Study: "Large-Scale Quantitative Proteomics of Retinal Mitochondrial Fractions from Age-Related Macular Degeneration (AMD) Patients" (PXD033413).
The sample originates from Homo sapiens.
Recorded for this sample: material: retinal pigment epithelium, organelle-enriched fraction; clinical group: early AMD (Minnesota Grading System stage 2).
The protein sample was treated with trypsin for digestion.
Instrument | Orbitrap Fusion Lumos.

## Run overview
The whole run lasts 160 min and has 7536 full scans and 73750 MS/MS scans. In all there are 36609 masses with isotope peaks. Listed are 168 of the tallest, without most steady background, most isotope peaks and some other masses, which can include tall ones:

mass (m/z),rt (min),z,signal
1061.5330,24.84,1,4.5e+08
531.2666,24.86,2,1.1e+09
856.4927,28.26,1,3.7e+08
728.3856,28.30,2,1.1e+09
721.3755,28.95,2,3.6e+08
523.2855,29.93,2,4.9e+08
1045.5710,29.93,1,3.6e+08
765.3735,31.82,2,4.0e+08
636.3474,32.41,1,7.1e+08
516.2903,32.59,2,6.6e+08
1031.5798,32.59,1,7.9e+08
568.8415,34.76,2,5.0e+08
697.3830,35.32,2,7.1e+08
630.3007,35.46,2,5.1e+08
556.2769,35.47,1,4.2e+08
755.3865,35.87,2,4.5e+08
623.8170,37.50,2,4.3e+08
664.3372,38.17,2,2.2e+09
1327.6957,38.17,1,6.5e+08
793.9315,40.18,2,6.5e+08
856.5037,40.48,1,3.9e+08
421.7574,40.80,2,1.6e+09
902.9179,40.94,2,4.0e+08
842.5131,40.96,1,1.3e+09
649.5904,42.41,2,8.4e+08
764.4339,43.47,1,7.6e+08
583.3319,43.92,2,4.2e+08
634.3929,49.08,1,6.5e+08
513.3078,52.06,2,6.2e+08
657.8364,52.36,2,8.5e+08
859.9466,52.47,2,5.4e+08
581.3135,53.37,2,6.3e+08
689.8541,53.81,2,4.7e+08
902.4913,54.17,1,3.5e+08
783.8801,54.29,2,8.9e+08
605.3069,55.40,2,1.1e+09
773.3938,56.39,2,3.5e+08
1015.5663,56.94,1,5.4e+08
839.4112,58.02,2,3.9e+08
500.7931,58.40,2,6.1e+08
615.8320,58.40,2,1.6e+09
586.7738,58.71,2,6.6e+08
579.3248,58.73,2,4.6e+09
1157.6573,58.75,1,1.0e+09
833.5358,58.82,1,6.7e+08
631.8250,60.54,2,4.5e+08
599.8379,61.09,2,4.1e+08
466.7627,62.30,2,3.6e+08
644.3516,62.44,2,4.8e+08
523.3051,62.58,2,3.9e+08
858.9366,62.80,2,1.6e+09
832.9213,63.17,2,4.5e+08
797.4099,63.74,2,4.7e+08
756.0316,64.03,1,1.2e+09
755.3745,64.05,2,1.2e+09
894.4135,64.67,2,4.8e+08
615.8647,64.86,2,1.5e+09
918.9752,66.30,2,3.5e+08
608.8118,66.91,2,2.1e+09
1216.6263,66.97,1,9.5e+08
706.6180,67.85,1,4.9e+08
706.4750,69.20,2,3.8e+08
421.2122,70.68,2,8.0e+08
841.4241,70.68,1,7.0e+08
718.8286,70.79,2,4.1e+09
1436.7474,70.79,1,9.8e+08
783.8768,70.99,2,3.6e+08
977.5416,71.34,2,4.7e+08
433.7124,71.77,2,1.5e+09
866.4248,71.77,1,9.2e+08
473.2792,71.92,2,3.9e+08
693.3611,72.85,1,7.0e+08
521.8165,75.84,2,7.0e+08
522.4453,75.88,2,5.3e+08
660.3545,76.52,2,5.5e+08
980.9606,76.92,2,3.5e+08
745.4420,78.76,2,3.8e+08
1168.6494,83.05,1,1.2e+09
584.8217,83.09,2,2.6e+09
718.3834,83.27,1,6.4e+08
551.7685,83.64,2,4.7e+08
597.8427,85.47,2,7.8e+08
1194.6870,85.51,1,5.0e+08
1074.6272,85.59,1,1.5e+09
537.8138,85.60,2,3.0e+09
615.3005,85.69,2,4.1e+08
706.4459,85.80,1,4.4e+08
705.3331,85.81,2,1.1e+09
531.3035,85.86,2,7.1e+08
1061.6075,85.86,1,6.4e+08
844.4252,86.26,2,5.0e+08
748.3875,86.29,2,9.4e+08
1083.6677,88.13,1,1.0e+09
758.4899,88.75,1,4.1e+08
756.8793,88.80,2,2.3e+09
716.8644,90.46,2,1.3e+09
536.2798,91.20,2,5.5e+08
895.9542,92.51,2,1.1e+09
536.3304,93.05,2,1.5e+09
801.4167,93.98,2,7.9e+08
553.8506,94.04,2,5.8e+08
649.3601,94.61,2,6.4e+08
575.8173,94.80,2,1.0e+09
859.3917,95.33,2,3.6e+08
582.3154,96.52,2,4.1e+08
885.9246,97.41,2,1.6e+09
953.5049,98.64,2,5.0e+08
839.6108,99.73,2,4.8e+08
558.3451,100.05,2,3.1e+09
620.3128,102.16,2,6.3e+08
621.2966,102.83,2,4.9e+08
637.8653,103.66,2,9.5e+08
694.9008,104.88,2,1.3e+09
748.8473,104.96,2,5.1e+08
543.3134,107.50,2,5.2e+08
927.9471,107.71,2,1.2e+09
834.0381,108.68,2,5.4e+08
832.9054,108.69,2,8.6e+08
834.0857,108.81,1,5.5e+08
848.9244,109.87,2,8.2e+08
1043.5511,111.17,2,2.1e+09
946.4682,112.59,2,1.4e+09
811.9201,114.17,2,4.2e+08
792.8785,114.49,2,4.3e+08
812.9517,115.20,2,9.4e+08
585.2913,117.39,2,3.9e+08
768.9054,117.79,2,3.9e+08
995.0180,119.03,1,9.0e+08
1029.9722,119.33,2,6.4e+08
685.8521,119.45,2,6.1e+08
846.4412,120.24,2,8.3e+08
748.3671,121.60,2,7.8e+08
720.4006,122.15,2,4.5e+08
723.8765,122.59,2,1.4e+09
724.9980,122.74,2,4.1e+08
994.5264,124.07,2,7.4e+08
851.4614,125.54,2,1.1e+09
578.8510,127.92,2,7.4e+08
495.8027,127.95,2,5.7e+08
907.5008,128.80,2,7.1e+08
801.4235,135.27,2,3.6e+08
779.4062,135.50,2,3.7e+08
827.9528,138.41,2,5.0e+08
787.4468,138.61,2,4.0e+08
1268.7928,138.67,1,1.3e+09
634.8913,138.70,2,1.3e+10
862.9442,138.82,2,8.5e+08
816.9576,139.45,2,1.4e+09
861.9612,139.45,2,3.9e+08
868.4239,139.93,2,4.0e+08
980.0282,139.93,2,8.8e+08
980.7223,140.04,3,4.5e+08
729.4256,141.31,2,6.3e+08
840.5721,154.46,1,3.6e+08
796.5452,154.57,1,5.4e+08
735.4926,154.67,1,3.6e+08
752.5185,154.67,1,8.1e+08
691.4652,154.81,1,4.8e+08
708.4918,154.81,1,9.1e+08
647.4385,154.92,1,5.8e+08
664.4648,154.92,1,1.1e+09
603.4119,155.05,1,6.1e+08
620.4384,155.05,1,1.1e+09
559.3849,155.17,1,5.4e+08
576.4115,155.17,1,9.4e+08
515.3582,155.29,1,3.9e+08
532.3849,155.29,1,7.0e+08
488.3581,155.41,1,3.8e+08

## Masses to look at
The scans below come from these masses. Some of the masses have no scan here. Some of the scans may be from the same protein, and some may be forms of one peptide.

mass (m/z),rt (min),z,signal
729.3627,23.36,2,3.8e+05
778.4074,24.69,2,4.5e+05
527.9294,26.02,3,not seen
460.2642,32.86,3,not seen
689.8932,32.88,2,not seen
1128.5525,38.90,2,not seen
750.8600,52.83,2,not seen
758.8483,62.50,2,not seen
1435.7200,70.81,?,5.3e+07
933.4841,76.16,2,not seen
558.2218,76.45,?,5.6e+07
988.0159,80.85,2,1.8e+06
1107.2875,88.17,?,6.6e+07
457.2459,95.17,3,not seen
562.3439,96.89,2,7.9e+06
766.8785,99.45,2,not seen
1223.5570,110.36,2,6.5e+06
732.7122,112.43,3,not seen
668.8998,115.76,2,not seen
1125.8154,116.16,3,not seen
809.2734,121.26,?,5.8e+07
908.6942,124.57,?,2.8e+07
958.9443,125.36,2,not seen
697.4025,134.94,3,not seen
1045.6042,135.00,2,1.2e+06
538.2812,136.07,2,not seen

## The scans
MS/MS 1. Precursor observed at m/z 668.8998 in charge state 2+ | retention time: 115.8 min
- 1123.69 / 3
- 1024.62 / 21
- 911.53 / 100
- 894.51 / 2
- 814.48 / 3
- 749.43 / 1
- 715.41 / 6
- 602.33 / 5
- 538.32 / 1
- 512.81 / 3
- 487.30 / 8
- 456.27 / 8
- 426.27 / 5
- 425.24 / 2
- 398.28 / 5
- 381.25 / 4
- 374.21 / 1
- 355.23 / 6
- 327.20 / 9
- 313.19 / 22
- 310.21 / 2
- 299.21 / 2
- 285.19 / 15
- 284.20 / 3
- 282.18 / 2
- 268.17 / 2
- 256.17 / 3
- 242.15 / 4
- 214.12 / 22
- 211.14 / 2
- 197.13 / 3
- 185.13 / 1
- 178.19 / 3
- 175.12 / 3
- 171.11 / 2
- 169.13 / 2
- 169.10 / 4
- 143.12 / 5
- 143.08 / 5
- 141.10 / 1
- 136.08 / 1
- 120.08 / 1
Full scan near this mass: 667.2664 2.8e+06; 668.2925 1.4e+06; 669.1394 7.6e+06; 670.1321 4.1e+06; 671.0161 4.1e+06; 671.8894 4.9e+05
Potential peptides:
1. AAAVLPVLDLAQR (0.99)
Peaks accounted for:
175.12: y1
374.21: y3
487.30: y4
602.33: y5
715.41: y6
814.48: y7
911.53: y8
456.27: y8^2
1024.62: y9
512.81: y9^2
1123.69: y10
143.08: b2
214.12: b3
313.19: b4
426.27: b5
894.51: y8-NH3
285.19: a4
398.28: a5
143.12: int(AV-CO)
169.13: int(PV-CO)
171.11: int(AV)
185.13: int(LA)
197.13: int(PV)
211.14: int(LP)
242.15: int(AAV)
284.20: int(AVL)
310.21: int(VLP)
355.23: int(AAVL)
381.25: int(AVLP)
425.24: int(PVLD)
538.32: int(PVLDL)

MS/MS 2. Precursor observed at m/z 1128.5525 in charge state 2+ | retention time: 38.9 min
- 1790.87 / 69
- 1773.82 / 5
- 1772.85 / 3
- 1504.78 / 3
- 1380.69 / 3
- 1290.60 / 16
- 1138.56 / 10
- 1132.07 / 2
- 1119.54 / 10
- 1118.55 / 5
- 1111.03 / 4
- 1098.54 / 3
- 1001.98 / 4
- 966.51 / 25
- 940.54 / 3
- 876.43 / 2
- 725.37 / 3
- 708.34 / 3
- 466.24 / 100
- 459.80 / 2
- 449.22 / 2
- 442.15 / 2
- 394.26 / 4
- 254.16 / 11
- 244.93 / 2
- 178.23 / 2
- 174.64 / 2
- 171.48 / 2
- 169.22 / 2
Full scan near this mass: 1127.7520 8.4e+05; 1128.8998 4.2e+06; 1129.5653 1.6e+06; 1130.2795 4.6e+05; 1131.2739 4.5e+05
Potential peptides:
1. PRPDPSPEIEGDLQPATHGSR (0.90)
Peaks accounted for:
725.37: y7
966.51: y9
1138.56: y11
1380.69: y13
1790.87: y17
1001.98: y19^2
254.16: b2
466.24: b4
876.43: b8
1118.55: b10
1290.60: b12
708.34: y7-NH3
1772.85: y17-H2O
1773.82: y17-NH3
449.22: b4-NH3
1119.54: p-H2O^2

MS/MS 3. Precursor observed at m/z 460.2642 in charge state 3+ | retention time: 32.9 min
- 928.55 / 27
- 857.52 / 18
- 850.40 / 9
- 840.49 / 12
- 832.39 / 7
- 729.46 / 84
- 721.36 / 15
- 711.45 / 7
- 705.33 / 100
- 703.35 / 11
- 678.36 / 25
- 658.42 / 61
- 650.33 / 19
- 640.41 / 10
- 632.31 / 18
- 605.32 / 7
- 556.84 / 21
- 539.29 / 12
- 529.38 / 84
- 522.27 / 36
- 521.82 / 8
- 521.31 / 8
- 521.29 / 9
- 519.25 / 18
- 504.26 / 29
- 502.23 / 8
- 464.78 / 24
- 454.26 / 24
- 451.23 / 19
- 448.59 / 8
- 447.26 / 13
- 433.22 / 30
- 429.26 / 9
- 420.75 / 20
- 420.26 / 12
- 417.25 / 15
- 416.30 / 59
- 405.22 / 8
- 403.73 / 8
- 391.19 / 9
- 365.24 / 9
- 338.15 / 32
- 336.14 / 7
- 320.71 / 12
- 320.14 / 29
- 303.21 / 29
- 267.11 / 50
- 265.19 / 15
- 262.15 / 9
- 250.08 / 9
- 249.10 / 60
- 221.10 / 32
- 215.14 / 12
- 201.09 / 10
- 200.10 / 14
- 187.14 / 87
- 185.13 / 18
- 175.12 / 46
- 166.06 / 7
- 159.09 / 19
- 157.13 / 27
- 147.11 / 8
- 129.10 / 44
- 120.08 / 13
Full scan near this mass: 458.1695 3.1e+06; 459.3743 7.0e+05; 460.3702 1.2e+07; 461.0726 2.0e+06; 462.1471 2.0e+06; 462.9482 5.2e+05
Potential peptides:
1. EHALAQAELLKR (0.99)
Peaks accounted for:
175.12: y1
303.21: y2
416.30: y3
529.38: y4
265.19: y4^2
658.42: y5
729.46: y6
365.24: y6^2
857.52: y7
429.26: y7^2
928.55: y8
464.78: y8^2
556.84: y10^2
417.25: y11^3
267.11: b2
338.15: b3
451.23: b4
522.27: b5
650.33: b6
721.36: b7
850.40: b8
640.41: y5-H2O
320.71: y5-H2O^2
711.45: y6-H2O
840.49: y7-NH3
420.26: y7-H2O^2
420.75: y7-NH3^2
249.10: b2-H2O
320.14: b3-H2O
433.22: b4-H2O
504.26: b5-H2O
632.31: b6-H2O
703.35: b7-H2O
832.39: b8-H2O
454.26: p-H2O^3
157.13: int(AL-CO)
185.13: int(AL)
200.10: int(AQ)
201.09: int(AE)

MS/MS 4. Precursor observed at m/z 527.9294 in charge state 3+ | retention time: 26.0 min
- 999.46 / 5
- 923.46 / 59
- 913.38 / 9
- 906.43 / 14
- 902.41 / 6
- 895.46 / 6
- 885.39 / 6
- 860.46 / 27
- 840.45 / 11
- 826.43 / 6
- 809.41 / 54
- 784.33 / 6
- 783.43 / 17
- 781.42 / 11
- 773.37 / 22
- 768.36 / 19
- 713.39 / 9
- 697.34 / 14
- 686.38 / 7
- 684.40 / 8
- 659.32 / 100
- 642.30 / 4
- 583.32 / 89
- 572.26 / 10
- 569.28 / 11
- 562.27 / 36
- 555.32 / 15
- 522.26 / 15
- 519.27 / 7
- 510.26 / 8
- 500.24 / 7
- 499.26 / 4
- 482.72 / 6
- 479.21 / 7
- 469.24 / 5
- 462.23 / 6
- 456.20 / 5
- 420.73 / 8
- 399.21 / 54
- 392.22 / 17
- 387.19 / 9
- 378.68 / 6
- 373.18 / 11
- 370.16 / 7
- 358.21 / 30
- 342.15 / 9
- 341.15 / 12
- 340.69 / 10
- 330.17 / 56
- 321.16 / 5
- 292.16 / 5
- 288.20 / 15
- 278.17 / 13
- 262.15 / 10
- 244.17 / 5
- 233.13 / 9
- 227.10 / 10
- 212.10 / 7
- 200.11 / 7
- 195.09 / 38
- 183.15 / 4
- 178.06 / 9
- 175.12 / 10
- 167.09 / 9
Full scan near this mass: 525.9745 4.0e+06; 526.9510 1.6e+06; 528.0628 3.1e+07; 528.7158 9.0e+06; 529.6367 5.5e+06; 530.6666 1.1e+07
Potential peptides:
1. TDRPLPENPYHSR (0.99)
Peaks accounted for:
175.12: y1
262.15: y2
399.21: y3
200.11: y3^2
562.27: y4
659.32: y5
330.17: y5^2
773.37: y6
387.19: y6^2
902.41: y7
999.46: y8
500.24: y8^2
373.18: b3
583.32: b5
292.16: b5^2
340.69: b6^2
809.41: b7
923.46: b8
462.23: b8^2
642.30: y5-NH3
321.16: y5-H2O^2
378.68: y6-NH3^2
885.39: y7-NH3
906.43: b8-NH3
555.32: a5
781.42: a7
895.46: a8
522.26: p-NH3^3
212.10: int(NP)
227.10: int(PE)
341.15: int(PEN)

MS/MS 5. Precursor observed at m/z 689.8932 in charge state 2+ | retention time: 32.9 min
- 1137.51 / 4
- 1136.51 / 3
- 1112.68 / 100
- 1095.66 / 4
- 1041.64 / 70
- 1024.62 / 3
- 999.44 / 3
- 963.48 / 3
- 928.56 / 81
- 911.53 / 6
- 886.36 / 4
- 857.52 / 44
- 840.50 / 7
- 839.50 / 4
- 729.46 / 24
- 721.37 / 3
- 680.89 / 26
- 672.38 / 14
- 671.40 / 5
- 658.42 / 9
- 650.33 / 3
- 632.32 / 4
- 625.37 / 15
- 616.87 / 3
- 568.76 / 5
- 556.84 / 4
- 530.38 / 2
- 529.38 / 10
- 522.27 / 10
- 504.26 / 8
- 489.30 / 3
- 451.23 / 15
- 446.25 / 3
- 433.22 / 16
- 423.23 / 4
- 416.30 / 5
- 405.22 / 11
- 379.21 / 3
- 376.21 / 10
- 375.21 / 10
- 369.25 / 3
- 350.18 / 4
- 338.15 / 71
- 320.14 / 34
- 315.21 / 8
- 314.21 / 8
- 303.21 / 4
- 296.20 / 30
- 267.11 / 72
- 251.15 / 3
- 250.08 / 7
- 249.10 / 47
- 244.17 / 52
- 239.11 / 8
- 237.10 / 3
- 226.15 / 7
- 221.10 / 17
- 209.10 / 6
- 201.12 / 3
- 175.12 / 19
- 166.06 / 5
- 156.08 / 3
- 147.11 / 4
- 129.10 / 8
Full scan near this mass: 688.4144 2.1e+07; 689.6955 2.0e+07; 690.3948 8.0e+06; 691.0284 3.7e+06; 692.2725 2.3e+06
The same neutral mass as scan 3, at another charge and at about the same time. Shared peaks include that scan's y2, y3, y4, y5, y6, y7, y8 and y10^2.
Potential peptides:
1. EHALAQAELLKR (0.99)
Peaks accounted for:
175.12: y1
303.21: y2
416.30: y3
529.38: y4
658.42: y5
729.46: y6
857.52: y7
928.56: y8
1041.64: y9
1112.68: y10
556.84: y10^2
625.37: y11^2
267.11: b2
338.15: b3
451.23: b4
522.27: b5
650.33: b6
721.37: b7
963.48: b9
839.50: y7-H2O
840.50: y7-NH3
911.53: y8-NH3
1024.62: y9-NH3
1095.66: y10-NH3
249.10: b2-H2O
320.14: b3-H2O
433.22: b4-H2O
504.26: b5-H2O
632.32: b6-H2O
239.11: a2
423.23: a4
680.89: p-H2O^2
209.10: int(HA)

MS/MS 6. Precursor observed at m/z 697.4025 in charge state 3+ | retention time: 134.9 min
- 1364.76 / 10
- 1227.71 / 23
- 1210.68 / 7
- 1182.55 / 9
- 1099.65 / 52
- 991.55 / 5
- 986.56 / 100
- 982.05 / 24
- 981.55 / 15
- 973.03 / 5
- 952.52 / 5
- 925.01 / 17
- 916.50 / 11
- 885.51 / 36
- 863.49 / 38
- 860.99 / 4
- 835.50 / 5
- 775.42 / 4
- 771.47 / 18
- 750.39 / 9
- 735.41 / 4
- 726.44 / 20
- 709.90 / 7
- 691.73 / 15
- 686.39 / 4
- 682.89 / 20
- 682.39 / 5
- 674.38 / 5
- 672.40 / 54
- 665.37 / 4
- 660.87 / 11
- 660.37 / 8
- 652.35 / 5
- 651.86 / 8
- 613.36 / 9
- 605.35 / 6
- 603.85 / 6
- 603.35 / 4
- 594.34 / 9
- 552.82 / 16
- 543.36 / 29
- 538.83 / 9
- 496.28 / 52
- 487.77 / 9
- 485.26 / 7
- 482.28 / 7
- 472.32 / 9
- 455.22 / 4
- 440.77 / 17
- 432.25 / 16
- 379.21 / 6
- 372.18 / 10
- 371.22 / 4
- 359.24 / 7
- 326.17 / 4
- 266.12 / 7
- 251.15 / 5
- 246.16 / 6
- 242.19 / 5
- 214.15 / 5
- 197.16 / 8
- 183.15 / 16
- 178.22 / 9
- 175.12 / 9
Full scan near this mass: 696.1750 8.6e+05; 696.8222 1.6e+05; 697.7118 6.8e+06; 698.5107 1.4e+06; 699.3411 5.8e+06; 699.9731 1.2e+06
Potential peptides:
1. KLEEIIHQITNVEALIAR (0.99)
Peaks accounted for:
175.12: y1
246.16: y2
359.24: y3
472.32: y4
543.36: y5
672.40: y6
771.47: y7
885.51: y8
986.56: y9
1099.65: y10
1227.71: y11
1364.76: y12
682.89: y12^2
925.01: y16^2
981.55: y17^2
242.19: b2
371.22: b3
613.36: b5
726.44: b6
863.49: b7
432.25: b7^2
991.55: b8
496.28: b8^2
552.82: b9^2
603.35: b10^2
660.37: b11^2
709.90: b12^2
1210.68: y11-NH3
605.35: y11-H2O^2
674.38: y12-NH3^2
916.50: y16-NH3^2
973.03: y17-NH3^2
487.77: b8-NH3^2
594.34: b10-H2O^2
651.86: b11-NH3^2
835.50: a7
691.73: p-NH3^3
251.15: int(IH)
266.12: int(HQ)
372.18: int(LEE)
485.26: int(LEEI)
603.85: b10^2 M+1
660.87: b11^2 M+1
982.05: y17^2 M+1

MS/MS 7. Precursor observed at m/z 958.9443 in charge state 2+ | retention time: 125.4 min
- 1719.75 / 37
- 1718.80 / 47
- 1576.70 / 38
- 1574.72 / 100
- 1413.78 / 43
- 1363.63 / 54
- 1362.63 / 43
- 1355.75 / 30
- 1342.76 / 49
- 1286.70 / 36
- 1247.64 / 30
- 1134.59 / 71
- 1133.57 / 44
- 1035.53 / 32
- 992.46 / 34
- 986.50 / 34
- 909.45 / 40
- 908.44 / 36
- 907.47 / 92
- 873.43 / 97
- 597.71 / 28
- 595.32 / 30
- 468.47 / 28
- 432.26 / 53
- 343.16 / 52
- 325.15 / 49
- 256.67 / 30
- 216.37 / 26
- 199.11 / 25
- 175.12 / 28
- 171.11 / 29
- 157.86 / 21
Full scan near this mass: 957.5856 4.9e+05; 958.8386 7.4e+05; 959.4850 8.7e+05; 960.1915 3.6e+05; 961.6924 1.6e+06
Potential peptides:
1. TPGSPDNDFLFMYSVAR (0.99)
Peaks accounted for:
175.12: y1
432.26: y4
595.32: y5
873.43: y7
986.50: y8
1133.57: y9
1362.63: y11
1574.72: y13
1718.80: y15
199.11: b2
343.16: b4
325.15: b4-H2O
171.11: a2
1363.63: y11 M+1

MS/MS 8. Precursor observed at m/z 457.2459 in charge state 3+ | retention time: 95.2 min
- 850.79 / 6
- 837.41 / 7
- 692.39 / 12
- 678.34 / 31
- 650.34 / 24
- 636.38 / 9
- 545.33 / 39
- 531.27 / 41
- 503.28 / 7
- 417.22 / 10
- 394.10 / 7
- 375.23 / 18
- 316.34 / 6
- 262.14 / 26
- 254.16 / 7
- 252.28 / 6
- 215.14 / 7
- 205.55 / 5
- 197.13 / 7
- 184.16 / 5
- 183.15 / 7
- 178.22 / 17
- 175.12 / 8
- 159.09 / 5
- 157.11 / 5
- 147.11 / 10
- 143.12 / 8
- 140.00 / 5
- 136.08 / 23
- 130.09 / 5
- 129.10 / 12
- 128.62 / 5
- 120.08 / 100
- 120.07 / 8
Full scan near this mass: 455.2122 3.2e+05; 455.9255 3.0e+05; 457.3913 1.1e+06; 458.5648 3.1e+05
Potential peptides:
1. RPYNFFGILDK (0.99)
Peaks accounted for:
147.11: y1
262.14: y2
375.23: y3
545.33: y5
692.39: y6
254.16: b2
417.22: b3
531.27: b4
678.34: b5
129.10: y1-H2O
130.09: y1-NH3
503.28: a4
650.34: a5
120.08: imm(F)
136.08: imm(Y)

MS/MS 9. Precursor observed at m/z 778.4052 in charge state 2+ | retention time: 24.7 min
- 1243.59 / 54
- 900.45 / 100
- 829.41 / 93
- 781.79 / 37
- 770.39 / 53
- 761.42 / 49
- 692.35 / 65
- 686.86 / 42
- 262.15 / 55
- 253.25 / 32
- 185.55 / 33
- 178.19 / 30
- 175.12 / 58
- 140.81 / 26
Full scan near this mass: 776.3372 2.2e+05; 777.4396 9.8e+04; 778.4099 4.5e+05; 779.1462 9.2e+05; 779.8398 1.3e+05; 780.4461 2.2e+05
Potential peptides:
1. IAKDEVAHTVTESR (0.90)
Peaks accounted for:
175.12: y1
262.15: y2
692.35: y6
829.41: y7
900.45: y8
1243.59: y11

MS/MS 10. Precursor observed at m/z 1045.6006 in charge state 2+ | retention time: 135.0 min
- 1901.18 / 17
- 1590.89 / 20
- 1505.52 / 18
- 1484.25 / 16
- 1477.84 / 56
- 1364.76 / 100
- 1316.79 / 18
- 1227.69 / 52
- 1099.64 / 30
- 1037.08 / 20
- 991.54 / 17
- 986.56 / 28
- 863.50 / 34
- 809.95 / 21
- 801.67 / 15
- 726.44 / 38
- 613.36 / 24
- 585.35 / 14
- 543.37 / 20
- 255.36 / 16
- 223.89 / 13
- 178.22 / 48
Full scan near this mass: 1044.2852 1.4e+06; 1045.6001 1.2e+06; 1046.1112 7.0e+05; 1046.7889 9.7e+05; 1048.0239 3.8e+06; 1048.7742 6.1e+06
The same neutral mass as scan 6, in a different charge state and at about the same time. The peaks in common include scan 6's b6, b7, b8, y5, y9, y10, y11 and y12.
Potential peptides:
1. KLEEIIHQITNVEALIAR (0.90)
Peaks accounted for:
543.37: y5
986.56: y9
1099.64: y10
1227.69: y11
1364.76: y12
1477.84: y13
613.36: b5
726.44: b6
863.50: b7
991.54: b8
809.95: b14^2
1037.08: p-NH3^2

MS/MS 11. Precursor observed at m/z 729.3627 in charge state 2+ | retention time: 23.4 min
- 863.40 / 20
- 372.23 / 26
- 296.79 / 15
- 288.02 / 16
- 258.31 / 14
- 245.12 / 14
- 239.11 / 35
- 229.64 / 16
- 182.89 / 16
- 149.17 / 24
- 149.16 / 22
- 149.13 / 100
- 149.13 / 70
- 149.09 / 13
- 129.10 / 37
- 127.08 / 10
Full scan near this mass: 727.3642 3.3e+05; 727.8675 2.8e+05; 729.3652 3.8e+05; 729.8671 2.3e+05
Potential peptides:
1. THLDKPYC(+57.02)APQK (0.90)
Peaks accounted for:
372.23: y3
863.40: y7
239.11: b2
129.10: y1-H2O

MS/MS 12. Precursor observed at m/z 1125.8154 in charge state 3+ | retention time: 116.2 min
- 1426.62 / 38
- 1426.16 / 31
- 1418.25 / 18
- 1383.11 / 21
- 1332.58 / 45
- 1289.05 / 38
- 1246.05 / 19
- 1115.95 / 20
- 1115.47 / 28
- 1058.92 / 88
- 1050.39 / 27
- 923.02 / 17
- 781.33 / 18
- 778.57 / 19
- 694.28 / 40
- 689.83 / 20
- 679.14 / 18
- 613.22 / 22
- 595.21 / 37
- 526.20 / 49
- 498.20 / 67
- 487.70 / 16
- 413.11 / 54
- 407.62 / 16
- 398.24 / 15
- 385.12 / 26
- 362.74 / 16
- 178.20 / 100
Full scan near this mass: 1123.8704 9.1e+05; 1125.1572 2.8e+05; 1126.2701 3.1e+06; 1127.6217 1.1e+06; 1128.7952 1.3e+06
Potential peptides:
1. C(+39.99)DGPLSVSSFILPHRPDNEESC(+57.02)NSSEDESK (0.35)
2. none of these (0.65)
Peaks accounted for:
694.28: y6
781.33: y7
1058.92: y18^2
1115.47: y19^2
1289.05: y22^2
1332.58: y23^2
413.11: b4
526.20: b5
613.22: b6
1050.39: y18-NH3^2
595.21: b6-H2O
385.12: a4
498.20: a5

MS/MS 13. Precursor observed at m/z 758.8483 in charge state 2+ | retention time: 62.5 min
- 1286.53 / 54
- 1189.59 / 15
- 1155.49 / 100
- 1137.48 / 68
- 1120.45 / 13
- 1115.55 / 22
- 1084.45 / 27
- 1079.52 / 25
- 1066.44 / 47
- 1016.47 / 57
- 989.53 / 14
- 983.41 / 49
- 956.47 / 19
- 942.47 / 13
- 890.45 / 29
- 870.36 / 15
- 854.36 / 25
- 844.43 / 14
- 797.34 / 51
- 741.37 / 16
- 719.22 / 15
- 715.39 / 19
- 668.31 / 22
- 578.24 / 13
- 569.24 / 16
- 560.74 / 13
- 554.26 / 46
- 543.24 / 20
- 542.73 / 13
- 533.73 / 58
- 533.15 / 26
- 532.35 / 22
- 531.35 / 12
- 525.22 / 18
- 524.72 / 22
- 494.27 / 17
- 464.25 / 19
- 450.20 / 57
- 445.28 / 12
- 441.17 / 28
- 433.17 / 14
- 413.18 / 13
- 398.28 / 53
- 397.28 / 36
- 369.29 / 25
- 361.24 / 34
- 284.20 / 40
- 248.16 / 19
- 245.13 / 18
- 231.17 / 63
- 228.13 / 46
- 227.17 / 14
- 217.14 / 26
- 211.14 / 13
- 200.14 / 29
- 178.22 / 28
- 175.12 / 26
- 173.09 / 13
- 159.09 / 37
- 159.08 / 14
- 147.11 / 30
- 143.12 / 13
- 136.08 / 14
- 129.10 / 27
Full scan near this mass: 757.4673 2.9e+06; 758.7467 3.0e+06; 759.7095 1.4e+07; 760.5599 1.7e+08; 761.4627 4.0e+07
Potential peptides:
1. SSEHINEGETAMLV (0.99)
Peaks accounted for:
231.17: y2
441.17: b4
554.26: b5
668.31: b6
797.34: b7
854.36: b8
983.41: b9
1084.45: b10
542.73: b10^2
1155.49: b11
1286.53: b12
1066.44: b10-H2O
533.73: b10-H2O^2
1137.48: b11-H2O
569.24: b11-H2O^2
413.18: a4

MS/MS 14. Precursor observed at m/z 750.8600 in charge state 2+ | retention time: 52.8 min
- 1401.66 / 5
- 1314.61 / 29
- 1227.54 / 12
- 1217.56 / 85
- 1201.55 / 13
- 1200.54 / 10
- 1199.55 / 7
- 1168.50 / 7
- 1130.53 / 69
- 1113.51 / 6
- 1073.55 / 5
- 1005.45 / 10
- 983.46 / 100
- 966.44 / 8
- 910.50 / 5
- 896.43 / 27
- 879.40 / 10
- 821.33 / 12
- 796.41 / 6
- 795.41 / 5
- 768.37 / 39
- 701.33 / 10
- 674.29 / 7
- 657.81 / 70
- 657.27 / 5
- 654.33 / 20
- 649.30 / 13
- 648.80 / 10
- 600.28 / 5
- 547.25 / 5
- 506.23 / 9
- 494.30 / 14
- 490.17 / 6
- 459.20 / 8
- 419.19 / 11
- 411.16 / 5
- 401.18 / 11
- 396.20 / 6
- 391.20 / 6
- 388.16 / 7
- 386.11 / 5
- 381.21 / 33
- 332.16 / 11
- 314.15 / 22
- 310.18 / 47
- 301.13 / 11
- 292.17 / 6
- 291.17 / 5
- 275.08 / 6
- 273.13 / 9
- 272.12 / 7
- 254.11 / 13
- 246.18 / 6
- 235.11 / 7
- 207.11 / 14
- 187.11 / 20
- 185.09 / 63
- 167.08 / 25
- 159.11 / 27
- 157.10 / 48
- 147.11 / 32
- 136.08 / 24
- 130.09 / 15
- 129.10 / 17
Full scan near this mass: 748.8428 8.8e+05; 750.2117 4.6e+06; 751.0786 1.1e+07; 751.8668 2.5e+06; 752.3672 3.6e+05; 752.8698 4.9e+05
Potential peptides:
1. VSPSFSQNC(+57.02)LAYK (0.99)
Peaks accounted for:
147.11: y1
310.18: y2
381.21: y3
494.30: y4
654.33: y5
768.37: y6
896.43: y7
983.46: y8
1130.53: y9
1217.56: y10
1314.61: y11
657.81: y11^2
701.33: y12^2
187.11: b2
129.10: y1-H2O
130.09: y1-NH3
292.17: y2-H2O
879.40: y7-NH3
966.44: y8-NH3
1199.55: y10-H2O
1200.54: y10-NH3
600.28: y10-H2O^2
648.80: y11-H2O^2
159.11: a2
157.10: int(SP-CO)
167.08: int(SP-H2O)
185.09: int(SP)
207.11: int(SF-CO)
235.11: int(SF)
254.11: int(SPS-H2O)
272.12: int(SPS)
275.08: int(NC(+57.02))
314.15: int(PSF-H2O)
332.16: int(PSF)
388.16: int(NC(+57.02)L)
419.19: int(SPSF)
459.20: int(NC(+57.02)LA)
490.17: int(SQNC(+57.02))
547.25: int(PSFSQ)
136.08: imm(Y)
649.30: y11-H2O^2 M+1
1201.55: y10-NH3 M+1

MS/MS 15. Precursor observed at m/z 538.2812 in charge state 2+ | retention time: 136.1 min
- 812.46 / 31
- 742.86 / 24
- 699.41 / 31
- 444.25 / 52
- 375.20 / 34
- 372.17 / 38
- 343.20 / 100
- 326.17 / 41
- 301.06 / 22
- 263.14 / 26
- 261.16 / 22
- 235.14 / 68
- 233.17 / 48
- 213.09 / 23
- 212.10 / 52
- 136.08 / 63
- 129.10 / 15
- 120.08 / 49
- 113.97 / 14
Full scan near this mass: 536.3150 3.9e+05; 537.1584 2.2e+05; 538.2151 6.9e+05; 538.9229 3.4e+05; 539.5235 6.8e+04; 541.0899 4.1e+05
Potential peptides:
1. FLNWATPNL (0.99)
Peaks accounted for:
343.20: y3
444.25: y4
261.16: b2
375.20: b3
326.17: y3-NH3
233.17: a2
212.10: int(PN)
372.17: int(NWA)
120.08: imm(F)

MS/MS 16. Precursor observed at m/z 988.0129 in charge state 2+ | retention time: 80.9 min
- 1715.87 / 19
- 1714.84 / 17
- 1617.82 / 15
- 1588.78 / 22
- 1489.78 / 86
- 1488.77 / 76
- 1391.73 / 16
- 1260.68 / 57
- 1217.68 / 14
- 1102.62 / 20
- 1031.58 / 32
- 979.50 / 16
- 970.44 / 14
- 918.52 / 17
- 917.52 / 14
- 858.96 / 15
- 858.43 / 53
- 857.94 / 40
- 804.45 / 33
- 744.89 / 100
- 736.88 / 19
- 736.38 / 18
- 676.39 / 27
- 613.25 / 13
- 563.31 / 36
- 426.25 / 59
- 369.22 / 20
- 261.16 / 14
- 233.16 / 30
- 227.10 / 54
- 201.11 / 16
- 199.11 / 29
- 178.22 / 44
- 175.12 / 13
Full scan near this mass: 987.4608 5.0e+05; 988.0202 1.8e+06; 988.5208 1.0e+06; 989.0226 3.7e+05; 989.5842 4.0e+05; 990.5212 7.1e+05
Potential peptides:
1. FLPEPMGTANIQLHGPPR (0.99)
Peaks accounted for:
175.12: y1
369.22: y3
426.25: y4
563.31: y5
676.39: y6
804.45: y7
917.52: y8
1031.58: y9
1102.62: y10
1260.68: y12
1391.73: y13
1488.77: y14
744.89: y14^2
1617.82: y15
857.94: y16^2
261.16: b2
736.38: y14-NH3^2
1588.78: b15-H2O
233.16: a2
979.50: p-NH3^2
199.11: int(PE-CO)
227.10: int(PE)
736.88: y14-NH3^2 M+1
858.43: y16^2 M+1
1489.78: y14 M+1

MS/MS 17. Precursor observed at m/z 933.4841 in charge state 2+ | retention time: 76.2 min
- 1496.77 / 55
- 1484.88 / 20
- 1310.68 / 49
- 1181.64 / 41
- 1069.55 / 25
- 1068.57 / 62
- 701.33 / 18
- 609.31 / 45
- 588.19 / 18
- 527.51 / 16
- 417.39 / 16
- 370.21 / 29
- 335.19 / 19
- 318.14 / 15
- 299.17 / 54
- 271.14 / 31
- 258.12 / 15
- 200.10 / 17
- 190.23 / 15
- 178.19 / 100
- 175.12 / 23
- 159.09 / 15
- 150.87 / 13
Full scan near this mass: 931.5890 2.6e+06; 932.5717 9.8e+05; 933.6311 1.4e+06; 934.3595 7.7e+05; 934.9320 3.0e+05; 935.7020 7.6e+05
Potential peptides:
1. VAQAWELAQFIHHTSK (0.90)
Peaks accounted for:
335.19: y3
609.31: y5
1068.57: y9
1181.64: y10
1310.68: y11
1496.77: y12
299.17: b3
370.21: b4
200.10: int(AQ)
258.12: int(AW)
271.14: int(AQA)
159.09: imm(W)

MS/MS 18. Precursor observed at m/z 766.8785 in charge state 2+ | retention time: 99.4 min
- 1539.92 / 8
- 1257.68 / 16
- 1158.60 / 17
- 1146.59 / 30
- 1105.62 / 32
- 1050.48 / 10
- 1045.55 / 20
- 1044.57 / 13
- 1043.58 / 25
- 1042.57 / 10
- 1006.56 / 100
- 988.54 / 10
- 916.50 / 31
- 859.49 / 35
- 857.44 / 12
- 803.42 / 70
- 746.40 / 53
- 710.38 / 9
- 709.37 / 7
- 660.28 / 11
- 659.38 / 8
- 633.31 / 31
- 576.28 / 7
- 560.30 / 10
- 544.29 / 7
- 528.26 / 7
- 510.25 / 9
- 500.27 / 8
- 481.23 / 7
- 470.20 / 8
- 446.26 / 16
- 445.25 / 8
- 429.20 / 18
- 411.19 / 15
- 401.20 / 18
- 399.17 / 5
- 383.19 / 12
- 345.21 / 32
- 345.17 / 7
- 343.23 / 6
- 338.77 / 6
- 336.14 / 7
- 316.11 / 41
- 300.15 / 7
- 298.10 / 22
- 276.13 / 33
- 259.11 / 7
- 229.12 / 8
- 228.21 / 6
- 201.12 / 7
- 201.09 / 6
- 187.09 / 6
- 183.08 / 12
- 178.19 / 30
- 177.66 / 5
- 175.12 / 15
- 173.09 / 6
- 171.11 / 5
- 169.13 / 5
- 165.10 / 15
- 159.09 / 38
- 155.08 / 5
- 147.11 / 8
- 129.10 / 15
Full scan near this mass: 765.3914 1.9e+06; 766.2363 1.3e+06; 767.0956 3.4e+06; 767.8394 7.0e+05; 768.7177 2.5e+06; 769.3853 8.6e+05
Potential peptides:
1. EAWTELGLGMAQAR (0.99)
Peaks accounted for:
175.12: y1
445.25: y4
633.31: y6
746.40: y7
803.42: y8
916.50: y9
1045.55: y10
1146.59: y11
201.09: b2
183.08: b2-H2O
470.20: b4-H2O
173.09: a2
300.15: int(ELG)
401.20: int(TELG)
159.09: imm(W)
Probable second peptide in the scan: EADLVFISVNTPTK (2+, m/z 767.41): y1 147.11, b3 316.11, y3 345.21, b4 429.20, y4 446.26, b5 528.26, y5 560.30, y6 659.38, y8 859.49, y9 1006.56, y10 1105.62

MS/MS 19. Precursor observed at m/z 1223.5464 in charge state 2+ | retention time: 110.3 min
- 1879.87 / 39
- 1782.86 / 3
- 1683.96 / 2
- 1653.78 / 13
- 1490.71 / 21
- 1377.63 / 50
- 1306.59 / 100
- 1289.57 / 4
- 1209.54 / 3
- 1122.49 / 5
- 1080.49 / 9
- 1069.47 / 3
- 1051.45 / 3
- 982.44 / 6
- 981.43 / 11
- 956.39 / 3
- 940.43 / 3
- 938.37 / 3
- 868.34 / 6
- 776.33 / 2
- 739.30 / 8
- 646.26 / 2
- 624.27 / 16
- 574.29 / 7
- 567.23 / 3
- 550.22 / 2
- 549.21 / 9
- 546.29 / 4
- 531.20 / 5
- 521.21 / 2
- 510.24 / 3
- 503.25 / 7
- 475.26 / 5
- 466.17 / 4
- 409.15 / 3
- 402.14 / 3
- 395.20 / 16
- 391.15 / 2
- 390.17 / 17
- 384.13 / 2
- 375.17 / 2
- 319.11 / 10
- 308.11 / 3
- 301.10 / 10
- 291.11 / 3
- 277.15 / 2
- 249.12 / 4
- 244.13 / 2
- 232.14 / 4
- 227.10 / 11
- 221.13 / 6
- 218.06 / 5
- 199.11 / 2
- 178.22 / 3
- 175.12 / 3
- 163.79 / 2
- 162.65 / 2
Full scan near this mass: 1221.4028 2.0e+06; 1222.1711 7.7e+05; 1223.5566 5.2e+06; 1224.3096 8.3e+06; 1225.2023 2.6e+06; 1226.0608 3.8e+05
Potential peptides:
1. TFC(+57.02)GTPEYLAPEVLEDNDYGR (0.99)
Peaks accounted for:
175.12: y1
232.14: y2
395.20: y3
624.27: y5
739.30: y6
868.34: y7
981.43: y8
1080.49: y9
1209.54: y10
1306.59: y11
1377.63: y12
1490.71: y13
1653.78: y14
1879.87: y16
940.43: y16^2
249.12: b2
409.15: b3
466.17: b4
567.23: b5
956.39: b8
1069.47: b9
1289.57: y11-NH3
982.44: y17-NH3^2
549.21: b5-H2O
938.37: b8-H2O
1051.45: b9-H2O
1122.49: b10-H2O
221.13: a2
199.11: int(TP)
218.06: int(C(+57.02)G)
227.10: int(PE)
301.10: int(C(+57.02)GT-H2O)
308.11: int(FC(+57.02))
319.11: int(C(+57.02)GT)
390.17: int(PEY)
503.25: int(PEYL)
574.29: int(PEYLA)

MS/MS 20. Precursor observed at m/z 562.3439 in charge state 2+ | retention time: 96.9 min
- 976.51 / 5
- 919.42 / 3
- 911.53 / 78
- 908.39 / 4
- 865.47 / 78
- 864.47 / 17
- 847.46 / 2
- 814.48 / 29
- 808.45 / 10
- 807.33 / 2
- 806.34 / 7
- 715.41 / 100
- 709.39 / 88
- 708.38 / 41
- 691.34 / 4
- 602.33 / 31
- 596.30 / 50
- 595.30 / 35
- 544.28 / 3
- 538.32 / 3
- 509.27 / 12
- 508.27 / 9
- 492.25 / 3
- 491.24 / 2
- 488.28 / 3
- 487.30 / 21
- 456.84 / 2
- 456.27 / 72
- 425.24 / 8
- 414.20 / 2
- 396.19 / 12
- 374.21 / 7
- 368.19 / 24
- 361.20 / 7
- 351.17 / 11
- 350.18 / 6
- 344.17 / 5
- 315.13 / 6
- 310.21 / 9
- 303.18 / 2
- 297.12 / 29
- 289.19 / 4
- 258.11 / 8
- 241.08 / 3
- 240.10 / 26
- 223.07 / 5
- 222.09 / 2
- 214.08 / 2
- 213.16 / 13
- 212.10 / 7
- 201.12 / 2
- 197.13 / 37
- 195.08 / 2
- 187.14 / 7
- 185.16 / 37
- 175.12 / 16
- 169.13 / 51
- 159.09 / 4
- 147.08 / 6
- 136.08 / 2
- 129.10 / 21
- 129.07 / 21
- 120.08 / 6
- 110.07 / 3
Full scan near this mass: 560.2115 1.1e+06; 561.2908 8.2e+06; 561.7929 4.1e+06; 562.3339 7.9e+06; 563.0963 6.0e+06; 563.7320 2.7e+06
Compared with scan 1, the neutral mass is about 213.11 Da lighter. Shared peaks include scan 1's y1, y3, y4, y5, y6, y7, y8 and y8^2. Shifted by that mass: that scan's b5 to 213.16 (b2 here).
Potential peptides:
1. VLPVLDLAQR (0.99)
Peaks accounted for:
175.12: y1
303.18: y2
374.21: y3
487.30: y4
602.33: y5
715.41: y6
814.48: y7
911.53: y8
456.27: y8^2
213.16: b2
310.21: b3
185.16: a2
425.24: int(PVLD)
538.32: int(PVLDL)

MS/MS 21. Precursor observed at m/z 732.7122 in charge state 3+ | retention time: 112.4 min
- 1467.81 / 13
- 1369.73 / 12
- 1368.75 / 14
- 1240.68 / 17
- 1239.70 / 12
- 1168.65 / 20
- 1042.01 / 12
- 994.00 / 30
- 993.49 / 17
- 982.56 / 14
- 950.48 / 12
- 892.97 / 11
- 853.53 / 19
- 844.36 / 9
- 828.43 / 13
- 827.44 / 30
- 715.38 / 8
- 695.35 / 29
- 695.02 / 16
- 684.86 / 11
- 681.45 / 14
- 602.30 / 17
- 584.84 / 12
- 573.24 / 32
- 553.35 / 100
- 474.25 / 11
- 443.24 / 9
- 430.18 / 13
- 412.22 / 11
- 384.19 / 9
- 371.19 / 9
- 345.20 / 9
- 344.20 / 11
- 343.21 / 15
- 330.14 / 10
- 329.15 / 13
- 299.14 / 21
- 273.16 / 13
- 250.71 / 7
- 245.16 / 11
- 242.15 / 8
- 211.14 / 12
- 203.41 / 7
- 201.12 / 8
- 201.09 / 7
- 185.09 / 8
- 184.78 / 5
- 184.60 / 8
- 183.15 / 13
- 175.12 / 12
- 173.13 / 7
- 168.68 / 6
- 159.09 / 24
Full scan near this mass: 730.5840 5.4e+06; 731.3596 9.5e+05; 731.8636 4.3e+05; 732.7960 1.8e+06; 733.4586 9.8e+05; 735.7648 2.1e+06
Potential peptides:
1. IPSNMWVEAWETAKPIPAR (0.99)
Peaks accounted for:
175.12: y1
343.21: y3
553.35: y5
681.45: y6
853.53: y8
982.56: y9
1168.65: y10
584.84: y10^2
1239.70: y11
1368.75: y12
684.86: y12^2
1467.81: y13
827.44: y14^2
892.97: y15^2
993.49: y17^2
1042.01: y18^2
695.02: y18^3
211.14: b2
412.22: b4
183.15: a2
185.09: int(PS)
201.09: int(EA)
299.14: int(PSN)
430.18: int(PSNM)
159.09: imm(W)
695.35: y18^3 M+1
994.00: y17^2 M+1

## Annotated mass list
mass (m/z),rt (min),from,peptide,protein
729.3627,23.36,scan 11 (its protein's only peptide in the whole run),THLDKPYC(+57.02)APQK,CACHD1 (rests on one peptide)
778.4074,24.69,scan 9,IAKDEVAHTVTESR,AKT2
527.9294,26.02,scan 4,TDRPLPENPYHSR,NDUFA8
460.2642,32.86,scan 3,EHALAQAELLKR,SCAMP1
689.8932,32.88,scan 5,EHALAQAELLKR,SCAMP1
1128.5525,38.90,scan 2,PRPDPSPEIEGDLQPATHGSR,NDUFA8
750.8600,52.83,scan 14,VSPSFSQNC(+57.02)LAYK,ENPP2
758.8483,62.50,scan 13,SSEHINEGETAMLV,BSG
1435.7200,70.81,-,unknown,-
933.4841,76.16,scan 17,VAQAWELAQFIHHTSK,SMPD2
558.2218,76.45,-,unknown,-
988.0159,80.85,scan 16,FLPEPMGTANIQLHGPPR,BSG
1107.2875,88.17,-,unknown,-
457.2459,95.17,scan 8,RPYNFFGILDK,TMEM62
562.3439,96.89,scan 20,VLPVLDLAQR,NDUFV2
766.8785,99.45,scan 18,EAWTELGLGMAQAR,SMPD2
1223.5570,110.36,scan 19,TFC(+57.02)GTPEYLAPEVLEDNDYGR,AKT2 (or a close relative)
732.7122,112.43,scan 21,IPSNMWVEAWETAKPIPAR,RAB3GAP1
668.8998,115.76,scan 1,AAAVLPVLDLAQR,NDUFV2
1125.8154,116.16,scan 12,C(+39.99)DGPLSVSSFILPHRPDNEESC(+57.02)NSSEDESK (only a guess),"ENPP2, if the peptide is right"
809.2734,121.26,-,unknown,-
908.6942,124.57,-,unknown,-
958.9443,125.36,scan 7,TPGSPDNDFLFMYSVAR,UBR3
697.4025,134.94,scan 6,KLEEIIHQITNVEALIAR,RAB3GAP1
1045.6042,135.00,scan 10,KLEEIIHQITNVEALIAR,RAB3GAP1
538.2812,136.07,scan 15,FLNWATPNL,SLC25A20

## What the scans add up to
- Scans 1 and 20: 2 peptides of NADH dehydrogenase [ubiquinone] flavoprotein 2, mitochondrial (NDUFV2, P19404). These scans cover residues 76-88 of its 249 residues.
- Scans 2 and 4: 2 peptides of NADH dehydrogenase [ubiquinone] 1 alpha subcomplex subunit 8 (NDUFA8, P51970). These scans cover residues 133-166 of its 172 residues.
- Scans 6, 10 and 21: 2 peptides of Rab3 GTPase-activating protein catalytic subunit (RAB3GAP1, Q15042). These scans cover residues 731-749 and 828-845 of its 981 residues.
- Scans 9 and 19: 2 peptides of RAC-beta serine/threonine-protein kinase (AKT2, P31751). These scans cover residues 189-202 and 309-329 of its 481 residues. 1 of the peptides could also come from a close relative.
- Scans 13 and 16: 2 peptides of Basigin (BSG, P35613). These scans cover residues 205-222 and 228-241 of its 385 residues.
- Scans 17 and 18: 2 peptides of Sphingomyelin phosphodiesterase 2 (SMPD2, O60906). These scans cover residues 153-168 and 308-321 of its 423 residues.